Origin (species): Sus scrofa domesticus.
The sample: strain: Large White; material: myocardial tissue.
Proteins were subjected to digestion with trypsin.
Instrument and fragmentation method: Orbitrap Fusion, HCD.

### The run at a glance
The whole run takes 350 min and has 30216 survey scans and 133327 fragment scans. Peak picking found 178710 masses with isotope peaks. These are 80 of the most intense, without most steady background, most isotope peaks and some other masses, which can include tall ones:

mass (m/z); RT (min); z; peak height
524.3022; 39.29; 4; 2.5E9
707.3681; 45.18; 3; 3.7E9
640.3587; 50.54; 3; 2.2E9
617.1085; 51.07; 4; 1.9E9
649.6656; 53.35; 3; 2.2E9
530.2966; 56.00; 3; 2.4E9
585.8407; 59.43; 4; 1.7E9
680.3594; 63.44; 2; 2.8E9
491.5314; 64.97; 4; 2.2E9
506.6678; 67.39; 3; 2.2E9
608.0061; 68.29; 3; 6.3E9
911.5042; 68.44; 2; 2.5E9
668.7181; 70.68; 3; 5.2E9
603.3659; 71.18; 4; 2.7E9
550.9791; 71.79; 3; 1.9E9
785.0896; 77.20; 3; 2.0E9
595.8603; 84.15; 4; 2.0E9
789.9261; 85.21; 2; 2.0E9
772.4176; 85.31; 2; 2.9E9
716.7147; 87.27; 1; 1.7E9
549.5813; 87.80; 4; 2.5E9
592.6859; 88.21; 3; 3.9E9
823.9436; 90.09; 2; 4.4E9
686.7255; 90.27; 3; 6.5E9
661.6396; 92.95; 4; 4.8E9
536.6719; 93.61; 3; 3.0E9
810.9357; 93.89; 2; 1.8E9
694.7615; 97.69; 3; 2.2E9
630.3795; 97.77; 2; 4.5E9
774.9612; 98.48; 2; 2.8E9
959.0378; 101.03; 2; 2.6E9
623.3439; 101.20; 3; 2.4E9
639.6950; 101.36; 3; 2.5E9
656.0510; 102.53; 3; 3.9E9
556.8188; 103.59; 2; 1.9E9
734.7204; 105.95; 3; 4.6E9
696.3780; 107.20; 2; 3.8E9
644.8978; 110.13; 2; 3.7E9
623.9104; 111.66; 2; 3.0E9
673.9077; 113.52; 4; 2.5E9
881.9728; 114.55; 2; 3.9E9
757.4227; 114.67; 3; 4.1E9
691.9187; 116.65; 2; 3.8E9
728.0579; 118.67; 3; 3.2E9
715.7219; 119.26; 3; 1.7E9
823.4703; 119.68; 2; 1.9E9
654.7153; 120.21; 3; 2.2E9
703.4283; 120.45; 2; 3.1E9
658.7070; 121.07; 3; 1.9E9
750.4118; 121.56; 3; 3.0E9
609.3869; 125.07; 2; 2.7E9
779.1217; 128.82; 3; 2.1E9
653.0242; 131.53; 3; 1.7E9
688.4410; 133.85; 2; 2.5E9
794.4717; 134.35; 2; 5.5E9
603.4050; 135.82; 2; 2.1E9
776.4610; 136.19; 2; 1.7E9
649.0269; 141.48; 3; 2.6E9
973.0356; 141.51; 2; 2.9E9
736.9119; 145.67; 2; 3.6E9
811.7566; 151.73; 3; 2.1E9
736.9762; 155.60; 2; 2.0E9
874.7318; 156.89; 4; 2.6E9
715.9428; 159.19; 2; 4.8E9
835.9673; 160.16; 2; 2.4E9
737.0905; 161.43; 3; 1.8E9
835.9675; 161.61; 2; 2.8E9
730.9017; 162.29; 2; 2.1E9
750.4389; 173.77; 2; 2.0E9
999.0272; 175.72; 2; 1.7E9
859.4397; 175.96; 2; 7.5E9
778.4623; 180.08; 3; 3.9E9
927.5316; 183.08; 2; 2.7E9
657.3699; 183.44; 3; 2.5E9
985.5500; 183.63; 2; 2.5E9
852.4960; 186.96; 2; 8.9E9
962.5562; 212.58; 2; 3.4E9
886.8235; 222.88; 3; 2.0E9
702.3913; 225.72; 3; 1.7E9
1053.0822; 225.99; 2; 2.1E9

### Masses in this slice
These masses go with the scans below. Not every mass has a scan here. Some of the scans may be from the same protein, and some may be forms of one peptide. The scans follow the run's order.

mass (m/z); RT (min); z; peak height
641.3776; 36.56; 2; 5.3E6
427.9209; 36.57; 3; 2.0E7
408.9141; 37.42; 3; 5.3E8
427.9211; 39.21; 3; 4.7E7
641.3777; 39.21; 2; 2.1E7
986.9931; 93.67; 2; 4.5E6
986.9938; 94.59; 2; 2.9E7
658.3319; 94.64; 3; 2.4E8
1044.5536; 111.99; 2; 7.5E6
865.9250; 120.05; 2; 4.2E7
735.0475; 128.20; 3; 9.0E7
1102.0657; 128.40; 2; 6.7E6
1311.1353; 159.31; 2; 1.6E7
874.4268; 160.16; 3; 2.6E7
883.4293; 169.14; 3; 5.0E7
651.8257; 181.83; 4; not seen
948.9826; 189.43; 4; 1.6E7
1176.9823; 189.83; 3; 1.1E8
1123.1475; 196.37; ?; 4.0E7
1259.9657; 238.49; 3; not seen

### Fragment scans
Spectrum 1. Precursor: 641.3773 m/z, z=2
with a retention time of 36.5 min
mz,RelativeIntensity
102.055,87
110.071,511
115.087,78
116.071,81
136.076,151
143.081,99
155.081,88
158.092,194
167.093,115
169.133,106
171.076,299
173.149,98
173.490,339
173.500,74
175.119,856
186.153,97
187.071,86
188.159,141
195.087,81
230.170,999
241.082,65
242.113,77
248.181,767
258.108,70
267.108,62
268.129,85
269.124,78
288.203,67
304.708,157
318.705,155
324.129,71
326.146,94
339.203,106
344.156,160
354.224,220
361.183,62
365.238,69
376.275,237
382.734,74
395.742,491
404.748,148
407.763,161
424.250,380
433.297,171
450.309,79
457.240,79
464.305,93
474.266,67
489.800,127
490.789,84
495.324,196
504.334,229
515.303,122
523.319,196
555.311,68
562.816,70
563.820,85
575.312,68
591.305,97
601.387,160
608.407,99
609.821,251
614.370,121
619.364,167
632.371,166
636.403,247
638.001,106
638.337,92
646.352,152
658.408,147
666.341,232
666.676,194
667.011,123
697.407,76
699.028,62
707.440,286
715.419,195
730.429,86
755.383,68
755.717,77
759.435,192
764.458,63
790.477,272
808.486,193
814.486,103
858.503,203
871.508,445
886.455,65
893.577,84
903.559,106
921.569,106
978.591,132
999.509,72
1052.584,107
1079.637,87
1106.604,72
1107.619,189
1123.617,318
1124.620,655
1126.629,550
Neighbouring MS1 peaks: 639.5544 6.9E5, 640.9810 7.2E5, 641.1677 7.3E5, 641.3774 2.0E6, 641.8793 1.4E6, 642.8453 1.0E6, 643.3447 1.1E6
Marked peaks: 175.119 -> y1 +R | 361.183 -> y3 +GE | 474.266 -> y4 +L | 575.312 -> y5 +T | 646.352 -> y6 +A | 759.435 -> y7 +L | 858.503 -> y8 +V | 424.250 -> b1 +[TMT6plex]-H[Carbamidomethyl] | 523.319 -> b2 +V | 636.403 -> b3 +L | 707.440 -> b4 +A | 354.224 -> b4++ | 808.486 -> b5 +T | 404.748 -> b5++ | 921.569 -> b6 +L | 978.591 -> b7 +G | 489.800 -> b7++ | 158.092 -> y1-NH3 | 344.156 -> y3-NH3 | 457.240 -> y4-NH3 | 790.477 -> b5-H2O | 395.742 -> b5-H2O++ | 903.559 -> b6-H2O | 495.324 -> a2 | 608.407 -> a3 | 893.577 -> a6 | 632.371 -> prec-H2O++ | 102.055 -> Imm-E | 110.071 -> Imm-H | 230.170 -> intact tag
Top hit: [TMT6plex]-H[Carbamidomethyl]VLATLGER (confidence 90%)

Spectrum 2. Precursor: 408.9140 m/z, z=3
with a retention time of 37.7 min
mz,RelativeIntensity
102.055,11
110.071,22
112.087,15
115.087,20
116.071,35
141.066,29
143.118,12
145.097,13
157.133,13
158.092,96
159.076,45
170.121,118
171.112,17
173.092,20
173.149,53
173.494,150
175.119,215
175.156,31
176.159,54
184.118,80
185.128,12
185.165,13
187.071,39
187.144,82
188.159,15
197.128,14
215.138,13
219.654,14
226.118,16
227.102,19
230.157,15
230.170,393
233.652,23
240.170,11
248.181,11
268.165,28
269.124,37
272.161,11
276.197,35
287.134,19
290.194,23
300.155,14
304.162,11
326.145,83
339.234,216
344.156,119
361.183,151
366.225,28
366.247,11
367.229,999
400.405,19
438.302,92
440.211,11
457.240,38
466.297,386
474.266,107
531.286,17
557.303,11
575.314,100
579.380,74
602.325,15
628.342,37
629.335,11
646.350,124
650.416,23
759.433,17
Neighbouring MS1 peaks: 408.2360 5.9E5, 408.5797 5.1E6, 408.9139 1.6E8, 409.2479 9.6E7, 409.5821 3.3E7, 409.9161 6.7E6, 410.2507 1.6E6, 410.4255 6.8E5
Compared with scan 1, the neutral mass is about 57.02 Da lighter. Shared peaks include scan 1's y1, y3, y4, y5, y6 and y7. Moved by the same mass: scan 1's b1 to 367.229, b2 to 466.297, b3 to 579.380, b4 to 650.416.
Marked peaks: 175.119 -> y1 +R | 304.162 -> y2 +E | 361.183 -> y3 +G | 474.266 -> y4 +L | 575.314 -> y5 +T | 646.350 -> y6 +A | 759.433 -> y7 +L | 367.229 -> b1 +[TMT6plex]-H | 184.118 -> b1++ | 466.297 -> b2 +V | 233.652 -> b2++ | 579.380 -> b3 +L | 290.194 -> b3++ | 650.416 -> b4 +A | 158.092 -> y1-NH3 | 287.134 -> y2-NH3 | 344.156 -> y3-NH3 | 457.240 -> y4-NH3 | 557.303 -> y5-H2O | 628.342 -> y6-H2O | 339.234 -> a1 | 438.302 -> a2 | 143.118 -> int. LG-CO | 145.097 -> int. AT-CO | 157.133 -> int. LA-CO | 159.076 -> int. GE-CO | 171.112 -> int. LG | 173.092 -> int. AT | 185.128 -> int. LA | 187.071 -> int. GE | 187.144 -> int. TL-CO | 197.128 -> int. TL-H2O | 215.138 -> int. TL | 272.161 -> int. TLG | 300.155 -> int. LGE | 102.055 -> Imm-E | 110.071 -> Imm-H | 112.087 -> Imm-R-NH3 | 230.170 -> intact tag
Top hit: [TMT6plex]-HVLATLGER (confidence 99%)

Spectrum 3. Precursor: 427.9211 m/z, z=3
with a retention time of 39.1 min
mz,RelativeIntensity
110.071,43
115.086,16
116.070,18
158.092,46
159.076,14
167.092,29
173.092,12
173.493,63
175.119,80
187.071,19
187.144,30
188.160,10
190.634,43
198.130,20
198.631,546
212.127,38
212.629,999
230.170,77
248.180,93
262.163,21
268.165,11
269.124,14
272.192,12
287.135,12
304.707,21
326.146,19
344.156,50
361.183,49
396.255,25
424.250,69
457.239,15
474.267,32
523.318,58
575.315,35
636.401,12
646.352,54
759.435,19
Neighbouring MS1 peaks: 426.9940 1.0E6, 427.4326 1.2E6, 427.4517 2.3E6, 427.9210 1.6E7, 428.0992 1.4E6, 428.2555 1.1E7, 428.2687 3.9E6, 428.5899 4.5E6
The same neutral mass as scan 1, at another charge, but 3 min later. Shared peaks include that scan's b2, b3, y1, y3, y4, y5, y6 and y7.
Marked peaks: 175.119 -> y1 +R | 361.183 -> y3 +GE | 474.267 -> y4 +L | 575.315 -> y5 +T | 646.352 -> y6 +A | 759.435 -> y7 +L | 424.250 -> b1 +[TMT6plex]-H[Carbamidomethyl] | 212.629 -> b1++ | 523.318 -> b2 +V | 262.163 -> b2++ | 636.401 -> b3 +L | 158.092 -> y1-NH3 | 287.135 -> y2-NH3 | 344.156 -> y3-NH3 | 457.239 -> y4-NH3 | 396.255 -> a1 | 159.076 -> int. GE-CO | 173.092 -> int. AT | 187.071 -> int. GE | 110.071 -> Imm-H | 230.170 -> intact tag
Top hit: [TMT6plex]-H[Carbamidomethyl]VLATLGER (confidence 90%)

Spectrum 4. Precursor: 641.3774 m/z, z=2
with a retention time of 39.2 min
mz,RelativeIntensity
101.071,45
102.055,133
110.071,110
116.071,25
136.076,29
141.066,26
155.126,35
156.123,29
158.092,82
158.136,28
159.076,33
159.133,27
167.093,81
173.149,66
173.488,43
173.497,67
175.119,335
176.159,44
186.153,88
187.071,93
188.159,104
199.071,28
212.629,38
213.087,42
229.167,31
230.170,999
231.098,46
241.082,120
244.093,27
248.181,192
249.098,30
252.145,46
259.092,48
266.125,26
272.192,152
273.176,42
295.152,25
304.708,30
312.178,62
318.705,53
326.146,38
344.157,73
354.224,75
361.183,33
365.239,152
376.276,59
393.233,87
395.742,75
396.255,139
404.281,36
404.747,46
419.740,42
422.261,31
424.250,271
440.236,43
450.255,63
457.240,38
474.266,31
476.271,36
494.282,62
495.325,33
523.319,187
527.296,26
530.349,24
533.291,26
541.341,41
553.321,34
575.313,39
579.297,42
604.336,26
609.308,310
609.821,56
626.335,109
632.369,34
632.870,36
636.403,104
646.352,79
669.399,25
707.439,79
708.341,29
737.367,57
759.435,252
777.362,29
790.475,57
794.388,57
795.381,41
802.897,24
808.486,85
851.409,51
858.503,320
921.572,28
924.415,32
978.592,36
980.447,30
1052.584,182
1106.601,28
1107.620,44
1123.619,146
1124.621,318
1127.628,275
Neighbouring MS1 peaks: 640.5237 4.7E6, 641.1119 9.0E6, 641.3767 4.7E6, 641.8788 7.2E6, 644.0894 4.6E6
The same precursor as scan 1, but 3 min later. Shared peaks include scan 1's b7, y1, y3, y4, y5, y6, y7 and y8.
Marked peaks: 175.119 -> y1 +R | 361.183 -> y3 +GE | 474.266 -> y4 +L | 575.313 -> y5 +T | 646.352 -> y6 +A | 759.435 -> y7 +L | 858.503 -> y8 +V | 424.250 -> b1 +[TMT6plex]-H[Carbamidomethyl] | 523.319 -> b2 +V | 636.403 -> b3 +L | 707.439 -> b4 +A | 354.224 -> b4++ | 808.486 -> b5 +T | 404.747 -> b5++ | 921.572 -> b6 +L | 978.592 -> b7 +G | 158.092 -> y1-NH3 | 344.157 -> y3-NH3 | 457.240 -> y4-NH3 | 790.475 -> b5-H2O | 395.742 -> b5-H2O++ | 396.255 -> a1 | 495.325 -> a2 | 632.369 -> prec-H2O++ | 102.055 -> Imm-E | 110.071 -> Imm-H | 230.170 -> intact tag | 632.870 -> prec-H2O++ isotope
Top hit: [TMT6plex]-H[Carbamidomethyl]VLATLGER (confidence 90%)

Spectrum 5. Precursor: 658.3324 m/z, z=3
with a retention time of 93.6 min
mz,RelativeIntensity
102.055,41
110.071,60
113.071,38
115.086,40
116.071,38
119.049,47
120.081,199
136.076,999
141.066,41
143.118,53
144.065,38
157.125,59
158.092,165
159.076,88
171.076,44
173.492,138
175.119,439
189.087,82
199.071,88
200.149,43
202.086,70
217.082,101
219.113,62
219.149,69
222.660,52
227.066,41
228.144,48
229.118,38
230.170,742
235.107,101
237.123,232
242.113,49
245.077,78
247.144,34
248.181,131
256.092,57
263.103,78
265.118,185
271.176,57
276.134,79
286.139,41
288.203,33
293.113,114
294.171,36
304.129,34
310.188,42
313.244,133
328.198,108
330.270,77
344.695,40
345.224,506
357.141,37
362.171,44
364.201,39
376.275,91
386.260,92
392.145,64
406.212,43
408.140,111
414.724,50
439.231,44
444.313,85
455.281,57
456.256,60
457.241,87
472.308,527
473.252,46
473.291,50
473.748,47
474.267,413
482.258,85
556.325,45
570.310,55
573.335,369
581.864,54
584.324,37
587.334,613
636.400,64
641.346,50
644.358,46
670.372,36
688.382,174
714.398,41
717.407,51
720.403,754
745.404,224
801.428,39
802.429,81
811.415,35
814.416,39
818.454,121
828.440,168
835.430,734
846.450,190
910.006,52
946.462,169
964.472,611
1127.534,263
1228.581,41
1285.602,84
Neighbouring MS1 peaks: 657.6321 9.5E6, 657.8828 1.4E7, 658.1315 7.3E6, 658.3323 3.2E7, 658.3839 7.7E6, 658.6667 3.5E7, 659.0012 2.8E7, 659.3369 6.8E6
Marked peaks: 175.119 -> y1 +R | 288.203 -> y2 +L | 345.224 -> y3 +G | 474.267 -> y4 +E | 573.335 -> y5 +V | 720.403 -> y6 +F | 835.430 -> y7 +D | 964.472 -> y8 +E | 1127.534 -> y9 +Y | 1228.581 -> y10 +T | 1285.602 -> y11 +G | 472.308 -> b2 +NK[TMT6plex] | 587.334 -> b3 +D | 294.171 -> b3++ | 688.382 -> b4 +T | 344.695 -> b4++ | 745.404 -> b5 +G | 846.450 -> b6 +T | 158.092 -> y1-NH3 | 271.176 -> y2-NH3 | 328.198 -> y3-NH3 | 456.256 -> y4-H2O | 457.241 -> y4-NH3 | 946.462 -> y8-H2O | 455.281 -> b2-NH3 | 228.144 -> b2-NH3++ | 570.310 -> b3-NH3 | 670.372 -> b4-H2O | 364.201 -> b5-H2O++ | 828.440 -> b6-H2O | 414.724 -> b6-H2O++ | 444.313 -> a2 | 717.407 -> a5 | 818.454 -> a6 | 141.066 -> int. TG-H2O | 159.076 -> int. TG | 189.087 -> int. DT-CO | 199.071 -> int. DT-H2O | 217.082 -> int. DT | 219.149 -> int. FV-CO | 227.066 -> int. ED-H2O | 229.118 -> int. VE | 235.107 -> int. DF-CO | 237.123 -> int. TY-CO | 245.077 -> int. ED | 247.144 -> int. FV | 263.103 -> int. DF | 265.118 -> int. TY | 286.139 -> int. VEG | 293.113 -> int. YE | 362.171 -> int. DFV | 392.145 -> int. EDF | 408.140 -> int. YED | 473.291 -> int. K[TMT6plex]D | 102.055 -> Imm-E | 120.081 -> Imm-F | 136.076 -> Imm-Y | 230.170 -> intact tag
Top hit: NK[TMT6plex]DTGTYEDFVEGLR (confidence 99%)

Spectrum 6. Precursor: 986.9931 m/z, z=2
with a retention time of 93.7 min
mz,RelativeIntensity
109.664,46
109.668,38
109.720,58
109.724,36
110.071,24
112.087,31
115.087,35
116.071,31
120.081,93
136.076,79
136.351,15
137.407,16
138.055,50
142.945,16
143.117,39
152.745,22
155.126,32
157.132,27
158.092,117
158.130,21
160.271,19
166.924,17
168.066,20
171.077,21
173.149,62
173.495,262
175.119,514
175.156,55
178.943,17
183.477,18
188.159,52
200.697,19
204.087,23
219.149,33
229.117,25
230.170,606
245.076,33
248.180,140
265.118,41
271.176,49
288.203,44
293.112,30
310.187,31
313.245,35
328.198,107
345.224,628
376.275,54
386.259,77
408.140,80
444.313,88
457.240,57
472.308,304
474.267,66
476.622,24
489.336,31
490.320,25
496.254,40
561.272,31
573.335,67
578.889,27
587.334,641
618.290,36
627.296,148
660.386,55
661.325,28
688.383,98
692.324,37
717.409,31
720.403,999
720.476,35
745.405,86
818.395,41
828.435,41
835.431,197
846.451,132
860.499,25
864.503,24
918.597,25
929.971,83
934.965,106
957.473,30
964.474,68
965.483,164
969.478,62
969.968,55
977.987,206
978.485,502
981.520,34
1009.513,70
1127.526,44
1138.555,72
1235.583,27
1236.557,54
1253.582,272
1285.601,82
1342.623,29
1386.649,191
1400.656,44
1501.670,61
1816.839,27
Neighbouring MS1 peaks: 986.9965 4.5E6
Same neutral mass as scan 5, at another charge and at about the same time. The peaks in common include scan 5's y3, y4, y5, y6, y7, y8, y9 and y11.
Marked peaks: 175.119 -> y1 +R | 288.203 -> y2 +L | 345.224 -> y3 +G | 474.267 -> y4 +E | 573.335 -> y5 +V | 720.403 -> y6 +F | 835.431 -> y7 +D | 964.474 -> y8 +E | 1127.526 -> y9 +Y | 1285.601 -> y11 +GT | 1386.649 -> y12 +T | 1501.670 -> y13 +D | 929.971 -> y14++ +K[TMT6plex] | 472.308 -> b2 +NK[TMT6plex] | 587.334 -> b3 +D | 688.383 -> b4 +T | 745.405 -> b5 +G | 846.451 -> b6 +T | 1009.513 -> b7 +Y | 1138.555 -> b8 +E | 1253.582 -> b9 +D | 627.296 -> b9++ | 1400.656 -> b10 +F | 158.092 -> y1-NH3 | 271.176 -> y2-NH3 | 328.198 -> y3-NH3 | 457.240 -> y4-NH3 | 818.395 -> y7-NH3 | 828.435 -> b6-H2O | 496.254 -> b7-H2O++ | 561.272 -> b8-NH3++ | 1235.583 -> b9-H2O | 1236.557 -> b9-NH3 | 618.290 -> b9-H2O++ | 444.313 -> a2 | 660.386 -> a4 | 717.409 -> a5 | 981.520 -> a7 | 977.987 -> prec-H2O++ | 978.485 -> prec-NH3++ | 229.117 -> int. VE | 245.076 -> int. ED | 265.118 -> int. TY | 293.112 -> int. YE | 408.140 -> int. YED | 112.087 -> Imm-R-NH3 | 120.081 -> Imm-F | 136.076 -> Imm-Y | 230.170 -> intact tag
Top hit: NK[TMT6plex]DTGTYEDFVEGLR (confidence 99%)

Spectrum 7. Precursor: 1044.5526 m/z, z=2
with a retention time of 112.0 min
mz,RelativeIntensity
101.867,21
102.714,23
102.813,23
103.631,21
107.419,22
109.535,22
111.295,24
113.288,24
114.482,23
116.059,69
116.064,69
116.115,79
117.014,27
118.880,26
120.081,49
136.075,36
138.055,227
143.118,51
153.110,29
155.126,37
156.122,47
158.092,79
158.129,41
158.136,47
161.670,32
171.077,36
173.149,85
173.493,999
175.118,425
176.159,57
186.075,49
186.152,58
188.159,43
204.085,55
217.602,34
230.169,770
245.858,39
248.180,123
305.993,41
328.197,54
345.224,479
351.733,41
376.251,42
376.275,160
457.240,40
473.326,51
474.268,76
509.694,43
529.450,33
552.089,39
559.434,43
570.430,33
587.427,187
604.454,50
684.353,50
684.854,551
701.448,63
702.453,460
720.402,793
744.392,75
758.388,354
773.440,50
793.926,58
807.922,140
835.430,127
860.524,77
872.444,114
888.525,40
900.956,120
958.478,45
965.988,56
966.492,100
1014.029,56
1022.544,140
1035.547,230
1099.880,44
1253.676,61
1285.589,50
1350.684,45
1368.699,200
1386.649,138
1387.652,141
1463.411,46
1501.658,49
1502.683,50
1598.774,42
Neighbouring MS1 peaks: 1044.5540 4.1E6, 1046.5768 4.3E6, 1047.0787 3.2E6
Against scan 5, this peptide measures about 115.12 Da heavier. Shared peaks include that scan's y1, y3, y4, y6 and y7. Moved by the same mass: that scan's b2 to 587.427 (b1 here), b3 to 702.453 (b2 here), b5 to 860.524 (b4 here).
Marked peaks: 175.118 -> y1 +R | 345.224 -> y3 +GL | 474.268 -> y4 +E | 720.402 -> y6 +FV | 835.430 -> y7 +D | 1386.649 -> y12 | 587.427 -> b1 +[TMT6plex]-K[TMT6plex] | 702.453 -> b2 +D | 860.524 -> b4 +TG | 1253.676 -> b7 +TYE | 1368.699 -> b8 +D | 684.854 -> b8++ | 758.388 -> b9++ +F | 807.922 -> b10++ +V | 872.444 -> b11++ +E | 900.956 -> b12++ +G | 158.092 -> y1-NH3 | 328.197 -> y3-NH3 | 457.240 -> y4-NH3 | 1350.684 -> b8-H2O | 559.434 -> a1 | 1035.547 -> prec-H2O++ | 120.081 -> Imm-F | 136.075 -> Imm-Y | 230.169 -> intact tag | 1387.652 -> y12 isotope
Top hit: [TMT6plex]-K[TMT6plex]DTGTYEDFVEGLR (confidence 99%)

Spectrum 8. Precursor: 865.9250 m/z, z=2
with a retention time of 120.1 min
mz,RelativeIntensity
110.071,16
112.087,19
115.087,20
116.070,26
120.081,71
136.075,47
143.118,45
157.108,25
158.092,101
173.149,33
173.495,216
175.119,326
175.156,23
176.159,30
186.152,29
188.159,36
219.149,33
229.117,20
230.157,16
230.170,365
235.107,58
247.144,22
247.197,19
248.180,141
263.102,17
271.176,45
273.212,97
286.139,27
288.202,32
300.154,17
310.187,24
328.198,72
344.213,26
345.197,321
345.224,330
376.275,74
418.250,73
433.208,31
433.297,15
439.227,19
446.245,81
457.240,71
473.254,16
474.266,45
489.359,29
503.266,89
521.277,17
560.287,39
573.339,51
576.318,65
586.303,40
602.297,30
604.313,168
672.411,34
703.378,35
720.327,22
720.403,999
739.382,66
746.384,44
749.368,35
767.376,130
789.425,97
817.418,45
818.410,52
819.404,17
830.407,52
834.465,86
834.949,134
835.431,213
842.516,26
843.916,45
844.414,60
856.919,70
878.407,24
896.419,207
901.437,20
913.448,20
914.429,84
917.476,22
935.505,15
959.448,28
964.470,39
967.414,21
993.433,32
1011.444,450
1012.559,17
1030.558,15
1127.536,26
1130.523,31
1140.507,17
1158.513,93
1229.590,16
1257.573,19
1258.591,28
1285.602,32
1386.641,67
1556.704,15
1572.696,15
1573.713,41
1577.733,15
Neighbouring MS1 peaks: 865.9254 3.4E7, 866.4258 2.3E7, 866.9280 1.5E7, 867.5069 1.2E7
Relative to scan 6, the neutral mass is about 242.14 Da lighter. Shared peaks include that scan's y3, y4, y5, y6, y7, y8, y9 and y11. Moved by the same mass: that scan's b3 to 345.197 (b1 here), b4 to 446.245 (b2 here), b5 to 503.266 (b3 here), b6 to 604.313 (b4 here), b7 to 767.376 (b5 here).
Marked peaks: 175.119 -> y1 +R | 288.202 -> y2 +L | 345.224 -> y3 +G | 474.266 -> y4 +E | 573.339 -> y5 +V | 720.403 -> y6 +F | 835.431 -> y7 +D | 964.470 -> y8 +E | 1127.536 -> y9 +Y | 1285.602 -> y11 +GT | 345.197 -> b1 +[TMT6plex]-D | 446.245 -> b2 +T | 503.266 -> b3 +G | 604.313 -> b4 +T | 767.376 -> b5 +Y | 896.419 -> b6 +E | 1011.444 -> b7 +D | 1158.513 -> b8 +F | 1257.573 -> b9 +V | 157.108 -> y1-H2O | 158.092 -> y1-NH3 | 271.176 -> y2-NH3 | 328.198 -> y3-NH3 | 457.240 -> y4-NH3 | 703.378 -> y6-NH3 | 817.418 -> y7-H2O | 818.410 -> y7-NH3 | 586.303 -> b4-H2O | 749.368 -> b5-H2O | 878.407 -> b6-H2O | 993.433 -> b7-H2O | 1140.507 -> b8-H2O | 418.250 -> a2 | 576.318 -> a4 | 739.382 -> a5 | 1130.523 -> a8 | 1229.590 -> a9 | 856.919 -> prec-H2O++ | 219.149 -> int. FV-CO | 229.117 -> int. VE | 235.107 -> int. DF-CO | 247.144 -> int. FV | 263.102 -> int. DF | 286.139 -> int. VEG | 300.154 -> int. EGL | 433.208 -> int. FVEG | 112.087 -> Imm-R-NH3 | 120.081 -> Imm-F | 136.075 -> Imm-Y | 230.170 -> intact tag
Top hit: [TMT6plex]-DTGTYEDFVEGLR (confidence 99%)

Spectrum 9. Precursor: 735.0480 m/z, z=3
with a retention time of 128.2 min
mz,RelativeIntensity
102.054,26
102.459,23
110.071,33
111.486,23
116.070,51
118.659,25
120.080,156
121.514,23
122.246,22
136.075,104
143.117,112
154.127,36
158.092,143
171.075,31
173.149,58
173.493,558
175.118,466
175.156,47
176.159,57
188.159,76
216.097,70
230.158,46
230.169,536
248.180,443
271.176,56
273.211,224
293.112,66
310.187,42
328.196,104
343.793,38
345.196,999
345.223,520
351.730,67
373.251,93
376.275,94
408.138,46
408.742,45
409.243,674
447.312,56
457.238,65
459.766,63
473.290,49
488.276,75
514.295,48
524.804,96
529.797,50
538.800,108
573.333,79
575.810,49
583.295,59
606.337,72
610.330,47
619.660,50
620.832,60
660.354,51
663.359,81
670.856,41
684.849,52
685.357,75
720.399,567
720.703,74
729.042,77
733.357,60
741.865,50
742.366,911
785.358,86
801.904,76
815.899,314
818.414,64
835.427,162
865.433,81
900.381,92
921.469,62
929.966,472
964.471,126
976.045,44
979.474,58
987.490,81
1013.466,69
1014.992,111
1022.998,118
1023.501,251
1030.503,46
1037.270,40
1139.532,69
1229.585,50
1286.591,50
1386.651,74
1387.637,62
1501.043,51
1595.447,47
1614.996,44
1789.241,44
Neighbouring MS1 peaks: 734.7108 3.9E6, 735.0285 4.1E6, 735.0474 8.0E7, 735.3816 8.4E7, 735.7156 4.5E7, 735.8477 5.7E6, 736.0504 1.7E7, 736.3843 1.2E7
Compared with scan 5, this peptide measures about 230.15 Da heavier. Recurring here: scan 5's y1, y3, y5, y6, y7 and y8. Moved by the same mass, divided by the ion's charge: that scan's b3++ to 409.243, b4++ to 459.766.
Marked peaks: 175.118 -> y1 +R | 345.223 -> y3 +GL | 573.333 -> y5 +VE | 720.399 -> y6 +F | 835.427 -> y7 +D | 964.471 -> y8 +E | 1386.651 -> y12 | 345.196 -> b1 +[TMT6plex]-N[Deamidated] | 351.730 -> b2++ +K[TMT6plex] | 409.243 -> b3++ +D | 459.766 -> b4++ +T | 488.276 -> b5++ +G | 538.800 -> b6++ +T | 684.849 -> b8++ +YE | 742.366 -> b9++ +D | 815.899 -> b10++ +F | 865.433 -> b11++ +V | 158.092 -> y1-NH3 | 271.176 -> y2-NH3 | 328.196 -> y3-NH3 | 457.238 -> y4-NH3 | 529.797 -> b6-H2O++ | 733.357 -> b9-H2O++ | 729.042 -> prec-H2O+++ | 293.112 -> int. YE | 408.138 -> int. YED | 473.290 -> int. K[TMT6plex]D | 102.054 -> Imm-E | 120.080 -> Imm-F | 136.075 -> Imm-Y | 230.169 -> intact tag | 685.357 -> b8++ isotope
Top hit: [TMT6plex]-N[Deamidated]K[TMT6plex]DTGTYEDFVEGLR (confidence 99%)

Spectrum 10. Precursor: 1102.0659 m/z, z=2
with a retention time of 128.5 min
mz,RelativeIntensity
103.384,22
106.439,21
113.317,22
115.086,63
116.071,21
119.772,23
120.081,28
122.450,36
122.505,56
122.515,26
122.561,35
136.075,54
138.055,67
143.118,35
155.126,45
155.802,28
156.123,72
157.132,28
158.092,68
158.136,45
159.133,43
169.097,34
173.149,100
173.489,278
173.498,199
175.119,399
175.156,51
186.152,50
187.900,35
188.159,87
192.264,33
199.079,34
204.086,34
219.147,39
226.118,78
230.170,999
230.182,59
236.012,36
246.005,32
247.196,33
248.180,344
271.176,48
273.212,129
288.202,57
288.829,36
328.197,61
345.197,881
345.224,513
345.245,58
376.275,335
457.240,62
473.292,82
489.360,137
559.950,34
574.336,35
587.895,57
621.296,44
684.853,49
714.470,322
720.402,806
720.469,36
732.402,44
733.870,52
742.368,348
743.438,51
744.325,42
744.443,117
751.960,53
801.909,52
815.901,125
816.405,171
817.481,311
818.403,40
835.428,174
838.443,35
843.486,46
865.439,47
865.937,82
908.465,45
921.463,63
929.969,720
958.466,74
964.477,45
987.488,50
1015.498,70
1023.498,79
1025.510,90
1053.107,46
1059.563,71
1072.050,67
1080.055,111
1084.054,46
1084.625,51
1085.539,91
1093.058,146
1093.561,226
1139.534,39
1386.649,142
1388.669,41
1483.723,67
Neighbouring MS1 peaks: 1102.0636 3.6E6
The same neutral mass as scan 9, in a different charge state and at about the same time. The peaks in common include that scan's b10++, b11++, y1, y3, y6, y7, y8 and y12.
Marked peaks: 175.119 -> y1 +R | 288.202 -> y2 +L | 345.224 -> y3 +G | 720.402 -> y6 +FVE | 835.428 -> y7 +D | 964.477 -> y8 +E | 1386.649 -> y12 | 345.197 -> b1 +[TMT6plex]-N[Deamidated] | 817.481 -> b3 +K[TMT6plex]D | 684.853 -> b8++ | 1483.723 -> b9 +D | 742.368 -> b9++ | 815.901 -> b10++ +F | 865.439 -> b11++ +V | 958.466 -> b13++ +EG | 158.092 -> y1-NH3 | 271.176 -> y2-NH3 | 328.197 -> y3-NH3 | 457.240 -> y4-NH3 | 818.403 -> y7-NH3 | 1059.563 -> b6-NH3 | 1093.058 -> prec-H2O++ | 1093.561 -> prec-NH3++ | 473.292 -> int. K[TMT6plex]D | 574.336 -> int. K[TMT6plex]DT | 120.081 -> Imm-F | 136.075 -> Imm-Y | 230.170 -> intact tag | 816.405 -> b10++ isotope | 865.937 -> b11++ isotope
Top hit: [TMT6plex]-N[Deamidated]K[TMT6plex]DTGTYEDFVEGLR (confidence 99%)

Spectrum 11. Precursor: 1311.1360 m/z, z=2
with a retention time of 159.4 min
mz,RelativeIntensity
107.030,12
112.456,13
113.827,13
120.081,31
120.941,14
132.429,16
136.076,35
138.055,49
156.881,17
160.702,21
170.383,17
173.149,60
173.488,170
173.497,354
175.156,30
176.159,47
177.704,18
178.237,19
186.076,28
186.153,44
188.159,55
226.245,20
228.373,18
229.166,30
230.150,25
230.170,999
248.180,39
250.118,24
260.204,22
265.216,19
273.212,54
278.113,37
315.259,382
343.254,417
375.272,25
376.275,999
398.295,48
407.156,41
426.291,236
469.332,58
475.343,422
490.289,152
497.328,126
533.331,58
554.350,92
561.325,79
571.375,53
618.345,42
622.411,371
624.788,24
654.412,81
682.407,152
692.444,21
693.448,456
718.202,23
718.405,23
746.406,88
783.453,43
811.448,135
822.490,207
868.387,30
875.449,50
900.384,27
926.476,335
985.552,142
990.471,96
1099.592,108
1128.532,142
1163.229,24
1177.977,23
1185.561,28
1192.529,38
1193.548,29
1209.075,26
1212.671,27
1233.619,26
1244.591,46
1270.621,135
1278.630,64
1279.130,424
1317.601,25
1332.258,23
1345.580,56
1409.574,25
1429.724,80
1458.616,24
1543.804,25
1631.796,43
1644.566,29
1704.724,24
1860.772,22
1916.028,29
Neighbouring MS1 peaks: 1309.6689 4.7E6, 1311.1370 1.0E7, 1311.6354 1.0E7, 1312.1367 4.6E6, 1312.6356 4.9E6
Marked peaks: 376.275 -> y1 +K[TMT6plex] | 475.343 -> y2 +V | 622.411 -> y3 +F | 693.448 -> y4 +A | 822.490 -> y5 +E | 985.552 -> y6 +Y | 1099.592 -> y7 +N | 1212.671 -> y8 +I | 1429.724 -> y10 +GC[Carbamidomethyl] | 1631.796 -> y12 +SN[Deamidated] | 343.254 -> b1 +[TMT6plex]-L | 490.289 -> b2 +M[Oxidation] | 561.325 -> b3 +A | 618.345 -> b4 +G | 746.406 -> b5 +Q | 875.449 -> b6 +E | 990.471 -> b7 +D | 1192.529 -> b9 +SN[Deamidated] | 1409.574 -> b11 +GC[Carbamidomethyl] | 426.291 -> b2-CH4SO | 497.328 -> b3-CH4SO | 554.350 -> b4-CH4SO | 682.407 -> b5-CH4SO | 811.448 -> b6-CH4SO | 926.476 -> b7-CH4SO | 1128.532 -> b9-CH4SO | 1185.561 -> b10-CH4SO | 1345.580 -> b11-CH4SO | 315.259 -> a1 | 533.331 -> a3 | 718.405 -> a5 | 1279.130 -> prec-CH4SO++ | 250.118 -> int. NY-CO | 278.113 -> int. NY | 407.156 -> int. NYE | 120.081 -> Imm-F | 136.076 -> Imm-Y | 230.170 -> intact tag
Top hit: [TMT6plex]-LM[Oxidation]AGQEDSN[Deamidated]GC[Carbamidomethyl]INYEAFVK[TMT6plex] (confidence 95%)

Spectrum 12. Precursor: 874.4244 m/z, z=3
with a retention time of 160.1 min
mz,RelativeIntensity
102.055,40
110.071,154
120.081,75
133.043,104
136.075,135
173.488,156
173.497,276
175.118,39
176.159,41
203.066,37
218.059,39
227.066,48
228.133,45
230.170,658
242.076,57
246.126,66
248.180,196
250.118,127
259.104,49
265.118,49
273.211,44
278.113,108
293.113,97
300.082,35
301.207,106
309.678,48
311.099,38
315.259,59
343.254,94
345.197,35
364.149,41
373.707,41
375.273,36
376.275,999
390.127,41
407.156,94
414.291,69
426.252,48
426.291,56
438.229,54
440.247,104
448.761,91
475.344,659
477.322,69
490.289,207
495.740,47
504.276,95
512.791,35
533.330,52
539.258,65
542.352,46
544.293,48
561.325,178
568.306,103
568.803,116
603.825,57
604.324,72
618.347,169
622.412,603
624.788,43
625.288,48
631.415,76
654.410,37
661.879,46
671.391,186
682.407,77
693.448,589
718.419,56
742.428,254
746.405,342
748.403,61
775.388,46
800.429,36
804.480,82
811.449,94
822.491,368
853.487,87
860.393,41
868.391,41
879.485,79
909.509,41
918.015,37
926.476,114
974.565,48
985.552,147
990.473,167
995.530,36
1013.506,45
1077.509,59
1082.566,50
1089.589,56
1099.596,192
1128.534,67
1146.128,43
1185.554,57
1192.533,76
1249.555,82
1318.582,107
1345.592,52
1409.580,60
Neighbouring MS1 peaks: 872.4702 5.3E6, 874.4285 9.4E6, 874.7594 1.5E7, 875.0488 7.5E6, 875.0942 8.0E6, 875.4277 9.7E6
Same neutral mass as scan 11, in a different charge state. The peaks in common include that scan's b11, y1, y2, y3, y4, y5, y6 and y7.
Marked peaks: 376.275 -> y1 +K[TMT6plex] | 475.344 -> y2 +V | 622.412 -> y3 +F | 693.448 -> y4 +A | 822.491 -> y5 +E | 985.552 -> y6 +Y | 1099.596 -> y7 +N | 343.254 -> b1 +[TMT6plex]-L | 490.289 -> b2 +M[Oxidation] | 561.325 -> b3 +A | 618.347 -> b4 +G | 746.405 -> b5 +Q | 990.473 -> b7 +ED | 1077.509 -> b8 +S | 1192.533 -> b9 +N[Deamidated] | 1249.555 -> b10 +G | 1409.580 -> b11 +C[Carbamidomethyl] | 804.480 -> y5-H2O | 1082.566 -> y7-NH3 | 426.291 -> b2-CH4SO | 682.407 -> b5-CH4SO | 811.449 -> b6-CH4SO | 926.476 -> b7-CH4SO | 1013.506 -> b8-CH4SO | 1128.534 -> b9-CH4SO | 1185.554 -> b10-CH4SO | 1345.592 -> b11-CH4SO | 315.259 -> a1 | 533.330 -> a3 | 203.066 -> int. DS | 218.059 -> int. GC[Carbamidomethyl] | 228.133 -> int. IN | 250.118 -> int. NY-CO | 265.118 -> int. YE-CO | 278.113 -> int. NY | 293.113 -> int. YE | 364.149 -> int. YEA | 407.156 -> int. NYE | 102.055 -> Imm-E | 120.081 -> Imm-F | 133.043 -> Imm-C(cam) | 136.075 -> Imm-Y | 230.170 -> intact tag
Top hit: [TMT6plex]-LM[Oxidation]AGQEDSN[Deamidated]GC[Carbamidomethyl]INYEAFVK[TMT6plex] (confidence 99%)

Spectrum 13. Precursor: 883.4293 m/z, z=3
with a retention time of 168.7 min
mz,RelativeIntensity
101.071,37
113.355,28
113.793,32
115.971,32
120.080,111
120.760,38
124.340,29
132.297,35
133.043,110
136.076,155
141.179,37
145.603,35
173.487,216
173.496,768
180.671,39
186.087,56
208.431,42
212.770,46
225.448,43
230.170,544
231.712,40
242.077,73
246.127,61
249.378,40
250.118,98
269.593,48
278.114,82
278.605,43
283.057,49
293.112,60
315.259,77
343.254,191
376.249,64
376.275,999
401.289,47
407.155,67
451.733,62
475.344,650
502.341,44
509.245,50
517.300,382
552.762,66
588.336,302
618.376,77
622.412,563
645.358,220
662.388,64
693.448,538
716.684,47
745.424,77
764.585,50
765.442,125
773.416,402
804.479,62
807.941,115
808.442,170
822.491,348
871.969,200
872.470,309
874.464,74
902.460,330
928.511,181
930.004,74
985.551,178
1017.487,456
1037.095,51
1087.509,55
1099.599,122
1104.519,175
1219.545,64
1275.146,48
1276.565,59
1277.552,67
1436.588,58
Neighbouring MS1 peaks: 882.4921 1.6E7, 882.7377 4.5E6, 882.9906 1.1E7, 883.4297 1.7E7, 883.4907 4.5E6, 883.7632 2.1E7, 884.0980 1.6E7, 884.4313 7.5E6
Relative to scan 11, this peptide measures about 27.01 Da heavier. Shared peaks include that scan's b1, y1, y2, y3, y4, y5, y6 and y7. Shifted by that mass: scan 11's b9 to 1219.545, b11 to 1436.588.
Marked peaks: 376.275 -> y1 +K[TMT6plex] | 475.344 -> y2 +V | 622.412 -> y3 +F | 693.448 -> y4 +A | 822.491 -> y5 +E | 985.551 -> y6 +Y | 1099.599 -> y7 +N | 343.254 -> b1 +[TMT6plex]-L | 1219.545 -> b9 | 1276.565 -> b10 +G | 1436.588 -> b11 +C[Carbamidomethyl] | 804.479 -> y5-H2O | 315.259 -> a1 | 407.155 -> int. NYE | 101.071 -> Imm-Q | 120.080 -> Imm-F | 133.043 -> Imm-C(cam) | 136.076 -> Imm-Y | 230.170 -> intact tag
Top hit: [TMT6plex]-LMAGQE[Carboxy]DSNGC[Carbamidomethyl]INYEAFVK[TMT6plex] (confidence 75%)

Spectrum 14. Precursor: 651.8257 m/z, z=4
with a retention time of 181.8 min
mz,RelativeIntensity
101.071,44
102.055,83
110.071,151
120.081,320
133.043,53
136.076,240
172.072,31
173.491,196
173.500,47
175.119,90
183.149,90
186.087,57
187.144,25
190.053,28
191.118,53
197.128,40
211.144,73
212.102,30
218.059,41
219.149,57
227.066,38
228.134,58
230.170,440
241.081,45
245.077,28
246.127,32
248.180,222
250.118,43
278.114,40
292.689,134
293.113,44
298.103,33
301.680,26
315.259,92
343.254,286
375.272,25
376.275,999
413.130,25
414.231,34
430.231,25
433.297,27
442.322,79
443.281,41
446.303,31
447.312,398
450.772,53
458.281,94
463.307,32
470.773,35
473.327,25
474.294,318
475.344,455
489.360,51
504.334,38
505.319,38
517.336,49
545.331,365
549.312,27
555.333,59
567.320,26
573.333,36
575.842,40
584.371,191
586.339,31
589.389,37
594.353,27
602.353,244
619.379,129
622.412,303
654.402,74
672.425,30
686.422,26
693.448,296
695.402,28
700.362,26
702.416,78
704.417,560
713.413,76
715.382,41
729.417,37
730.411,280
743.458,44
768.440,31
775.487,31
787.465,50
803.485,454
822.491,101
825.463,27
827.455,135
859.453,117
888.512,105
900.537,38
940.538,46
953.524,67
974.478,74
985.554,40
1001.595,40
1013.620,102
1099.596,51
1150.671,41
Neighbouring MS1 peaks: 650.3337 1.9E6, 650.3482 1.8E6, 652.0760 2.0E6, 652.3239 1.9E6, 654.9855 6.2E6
Relative to scan 12, the neutral mass is about 16.98 Da lighter. The peaks in common include that scan's b1, y1, y2, y3, y4, y5, y6 and y7.
Marked peaks: 376.275 -> y1 +K[TMT6plex] | 475.344 -> y2 +V | 622.412 -> y3 +F | 693.448 -> y4 +A | 822.491 -> y5 +E | 985.554 -> y6 +Y | 1099.596 -> y7 +N | 343.254 -> b1 +[TMT6plex]-L | 474.294 -> b2 +M | 545.331 -> b3 +A | 602.353 -> b4 +G | 730.411 -> b5 +Q | 859.453 -> b6 +E | 974.478 -> b7 +D | 315.259 -> a1 | 446.303 -> a2 | 517.336 -> a3 | 702.416 -> a5 | 172.072 -> int. NG | 186.087 -> int. GQ | 218.059 -> int. GC[Carbamidomethyl] | 227.066 -> int. ED-H2O | 228.134 -> int. IN | 245.077 -> int. ED | 250.118 -> int. NY-CO | 278.114 -> int. NY | 293.113 -> int. YE | 101.071 -> Imm-Q | 102.055 -> Imm-E | 120.081 -> Imm-F | 133.043 -> Imm-C(cam) | 136.076 -> Imm-Y | 230.170 -> intact tag
Top hit: [TMT6plex]-LMAGQEDSNGC[Carbamidomethyl]INYEAFVK[TMT6plex] (confidence 99%)
Probable co-eluting peptide: [TMT6plex]-LVFDVPLLNEHAK[TMT6plex] (3+, m/z 651.72): 442.322 -> b2 | 447.312 -> y2 | 584.371 -> y3 | 589.389 -> b3 | 704.417 -> b4 | 713.413 -> y4 | 803.485 -> b5 | 827.455 -> y5 | 900.537 -> b6 | 940.538 -> y6 | 1013.620 -> b7 | 1150.671 -> y8

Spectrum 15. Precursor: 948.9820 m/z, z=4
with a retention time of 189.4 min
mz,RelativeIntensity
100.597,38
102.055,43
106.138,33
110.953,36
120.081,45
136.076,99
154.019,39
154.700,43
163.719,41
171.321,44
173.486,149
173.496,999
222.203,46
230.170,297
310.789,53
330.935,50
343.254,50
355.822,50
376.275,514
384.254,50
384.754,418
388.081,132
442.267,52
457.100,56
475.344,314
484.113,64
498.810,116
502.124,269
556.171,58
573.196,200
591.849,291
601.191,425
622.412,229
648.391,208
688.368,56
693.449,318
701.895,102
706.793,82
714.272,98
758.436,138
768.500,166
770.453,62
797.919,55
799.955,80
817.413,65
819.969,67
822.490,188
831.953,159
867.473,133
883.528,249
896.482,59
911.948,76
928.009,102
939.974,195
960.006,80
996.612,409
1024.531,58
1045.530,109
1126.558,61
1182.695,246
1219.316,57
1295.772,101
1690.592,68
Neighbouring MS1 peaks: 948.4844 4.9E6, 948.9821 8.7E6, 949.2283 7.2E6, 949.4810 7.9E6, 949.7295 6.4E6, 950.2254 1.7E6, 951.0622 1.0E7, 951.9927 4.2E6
Against scan 11, the neutral mass is about 1171.64 Da heavier. Shared peaks include scan 11's b1, y1, y2, y3, y4 and y5.
Marked peaks: 376.275 -> y1 +K[TMT6plex] | 475.344 -> y2 +V | 622.412 -> y3 +F | 693.449 -> y4 +A | 822.490 -> y5 +E | 343.254 -> b1 +[TMT6plex]-L | 688.368 -> b4 +TED | 817.413 -> b5 +E | 1045.530 -> b7 +VE | 701.895 -> b8++ +K[TMT6plex] | 758.436 -> b9++ +L | 831.953 -> b10++ +M[Oxidation] | 867.473 -> b11++ +A | 960.006 -> b13++ +GQ | 1024.531 -> b14++ +E | 102.055 -> Imm-E | 120.081 -> Imm-F | 136.076 -> Imm-Y | 230.170 -> intact tag
Top hit: [TMT6plex]-LTEDEVEK[TMT6plex]LM[Oxidation]AGQEDSNGC[Carbamidomethyl]INYEAFVK[TMT6plex] (confidence 99%)

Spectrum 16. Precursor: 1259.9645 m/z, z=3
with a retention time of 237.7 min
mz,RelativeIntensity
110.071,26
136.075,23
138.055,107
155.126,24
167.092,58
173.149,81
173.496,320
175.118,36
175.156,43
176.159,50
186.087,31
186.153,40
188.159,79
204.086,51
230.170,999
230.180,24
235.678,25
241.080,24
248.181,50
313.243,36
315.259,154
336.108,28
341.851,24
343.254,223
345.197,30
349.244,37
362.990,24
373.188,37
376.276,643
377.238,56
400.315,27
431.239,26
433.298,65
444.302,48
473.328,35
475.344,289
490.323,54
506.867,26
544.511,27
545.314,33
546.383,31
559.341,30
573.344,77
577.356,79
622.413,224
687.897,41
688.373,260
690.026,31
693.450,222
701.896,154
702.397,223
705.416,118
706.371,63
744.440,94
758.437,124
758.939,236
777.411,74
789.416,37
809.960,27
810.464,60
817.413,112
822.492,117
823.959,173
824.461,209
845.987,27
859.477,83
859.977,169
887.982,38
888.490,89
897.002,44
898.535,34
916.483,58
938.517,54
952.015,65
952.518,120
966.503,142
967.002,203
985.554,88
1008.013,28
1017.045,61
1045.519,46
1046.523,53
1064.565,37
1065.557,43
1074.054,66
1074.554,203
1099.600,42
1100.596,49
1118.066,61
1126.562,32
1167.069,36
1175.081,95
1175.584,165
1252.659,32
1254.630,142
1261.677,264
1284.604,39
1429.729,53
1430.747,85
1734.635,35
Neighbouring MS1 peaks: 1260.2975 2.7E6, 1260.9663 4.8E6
Relative to scan 15, the neutral mass is about 15.03 Da lighter. Recurring here: that scan's b7, b8++, b9++, y1, y2, y3, y4 and y5.
Marked peaks: 376.276 -> y1 +K[TMT6plex] | 475.344 -> y2 +V | 622.413 -> y3 +F | 693.450 -> y4 +A | 822.492 -> y5 +E | 985.554 -> y6 +Y | 1099.600 -> y7 +N | 1429.729 -> y10 +GC[Carbamidomethyl]I | 343.254 -> b1 +[TMT6plex]-L | 444.302 -> b2 +T | 573.344 -> b3 +E | 688.373 -> b4 +D | 817.413 -> b5 +E | 916.483 -> b6 +V | 1045.519 -> b7 +E | 701.896 -> b8++ +K[TMT6plex] | 758.437 -> b9++ +L | 823.959 -> b10++ +M | 859.477 -> b11++ +A | 887.982 -> b12++ +G | 952.015 -> b13++ +Q | 1074.054 -> b15++ +ED | 1175.081 -> b17++ +SN[Deamidated] | 706.371 -> y10-H2O++ | 315.259 -> a1 | 789.416 -> a5 | 888.490 -> a6 | 373.188 -> int. LMAG | 136.075 -> Imm-Y | 230.170 -> intact tag | 702.397 -> b8++ isotope | 824.461 -> b10++ isotope | 859.977 -> b11++ isotope | 952.518 -> b13++ isotope | 1046.523 -> b7 isotope | 1100.596 -> y7 isotope | 1175.584 -> b17++ isotope
Top hit: [TMT6plex]-LTEDEVEK[TMT6plex]LMAGQEDSN[Deamidated]GC[Carbamidomethyl]INYEAFVK[TMT6plex] (confidence 95%)

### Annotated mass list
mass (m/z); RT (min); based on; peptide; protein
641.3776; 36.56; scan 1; [TMT6plex]-H[Carbamidomethyl]VLATLGER; MYL3
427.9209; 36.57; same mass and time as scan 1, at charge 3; [TMT6plex]-H[Carbamidomethyl]VLATLGER; MYL3
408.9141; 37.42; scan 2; [TMT6plex]-HVLATLGER; MYL3
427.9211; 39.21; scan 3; [TMT6plex]-H[Carbamidomethyl]VLATLGER; MYL3
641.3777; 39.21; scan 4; [TMT6plex]-H[Carbamidomethyl]VLATLGER; MYL3
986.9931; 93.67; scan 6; NK[TMT6plex]DTGTYEDFVEGLR; MYL3
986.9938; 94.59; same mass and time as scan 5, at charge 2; NK[TMT6plex]DTGTYEDFVEGLR; MYL3
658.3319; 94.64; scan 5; NK[TMT6plex]DTGTYEDFVEGLR; MYL3
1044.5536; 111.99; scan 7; [TMT6plex]-K[TMT6plex]DTGTYEDFVEGLR; MYL3
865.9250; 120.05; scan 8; [TMT6plex]-DTGTYEDFVEGLR; MYL3
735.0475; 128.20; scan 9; [TMT6plex]-N[Deamidated]K[TMT6plex]DTGTYEDFVEGLR; MYL3
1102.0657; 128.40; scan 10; [TMT6plex]-N[Deamidated]K[TMT6plex]DTGTYEDFVEGLR; MYL3
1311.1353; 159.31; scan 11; [TMT6plex]-LM[Oxidation]AGQEDSN[Deamidated]GC[Carbamidomethyl]INYEAFVK[TMT6plex]; MYL3
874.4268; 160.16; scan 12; [TMT6plex]-LM[Oxidation]AGQEDSN[Deamidated]GC[Carbamidomethyl]INYEAFVK[TMT6plex]; MYL3
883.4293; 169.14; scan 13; [TMT6plex]-LMAGQE[Carboxy]DSNGC[Carbamidomethyl]INYEAFVK[TMT6plex] (uncertain); MYL3, if the peptide is right
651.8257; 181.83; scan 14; [TMT6plex]-LMAGQEDSNGC[Carbamidomethyl]INYEAFVK[TMT6plex]; MYL3
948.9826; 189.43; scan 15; [TMT6plex]-LTEDEVEK[TMT6plex]LM[Oxidation]AGQEDSNGC[Carbamidomethyl]INYEAFVK[TMT6plex]; MYL3
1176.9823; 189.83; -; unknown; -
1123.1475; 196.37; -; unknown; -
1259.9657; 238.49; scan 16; [TMT6plex]-LTEDEVEK[TMT6plex]LMAGQEDSN[Deamidated]GC[Carbamidomethyl]INYEAFVK[TMT6plex]; MYL3

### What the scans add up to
- Scans 1, 2, 3, 4, 5, 6, 7, 8, 9, 10, 11, 12, 14, 15 and 16: 6 peptides of Myosin light chain 3 (MYL3, A0A8D1E7N7). These scans cover residues 167-181 and 198-233 of its 238 residues. Scan 13 may belong here too.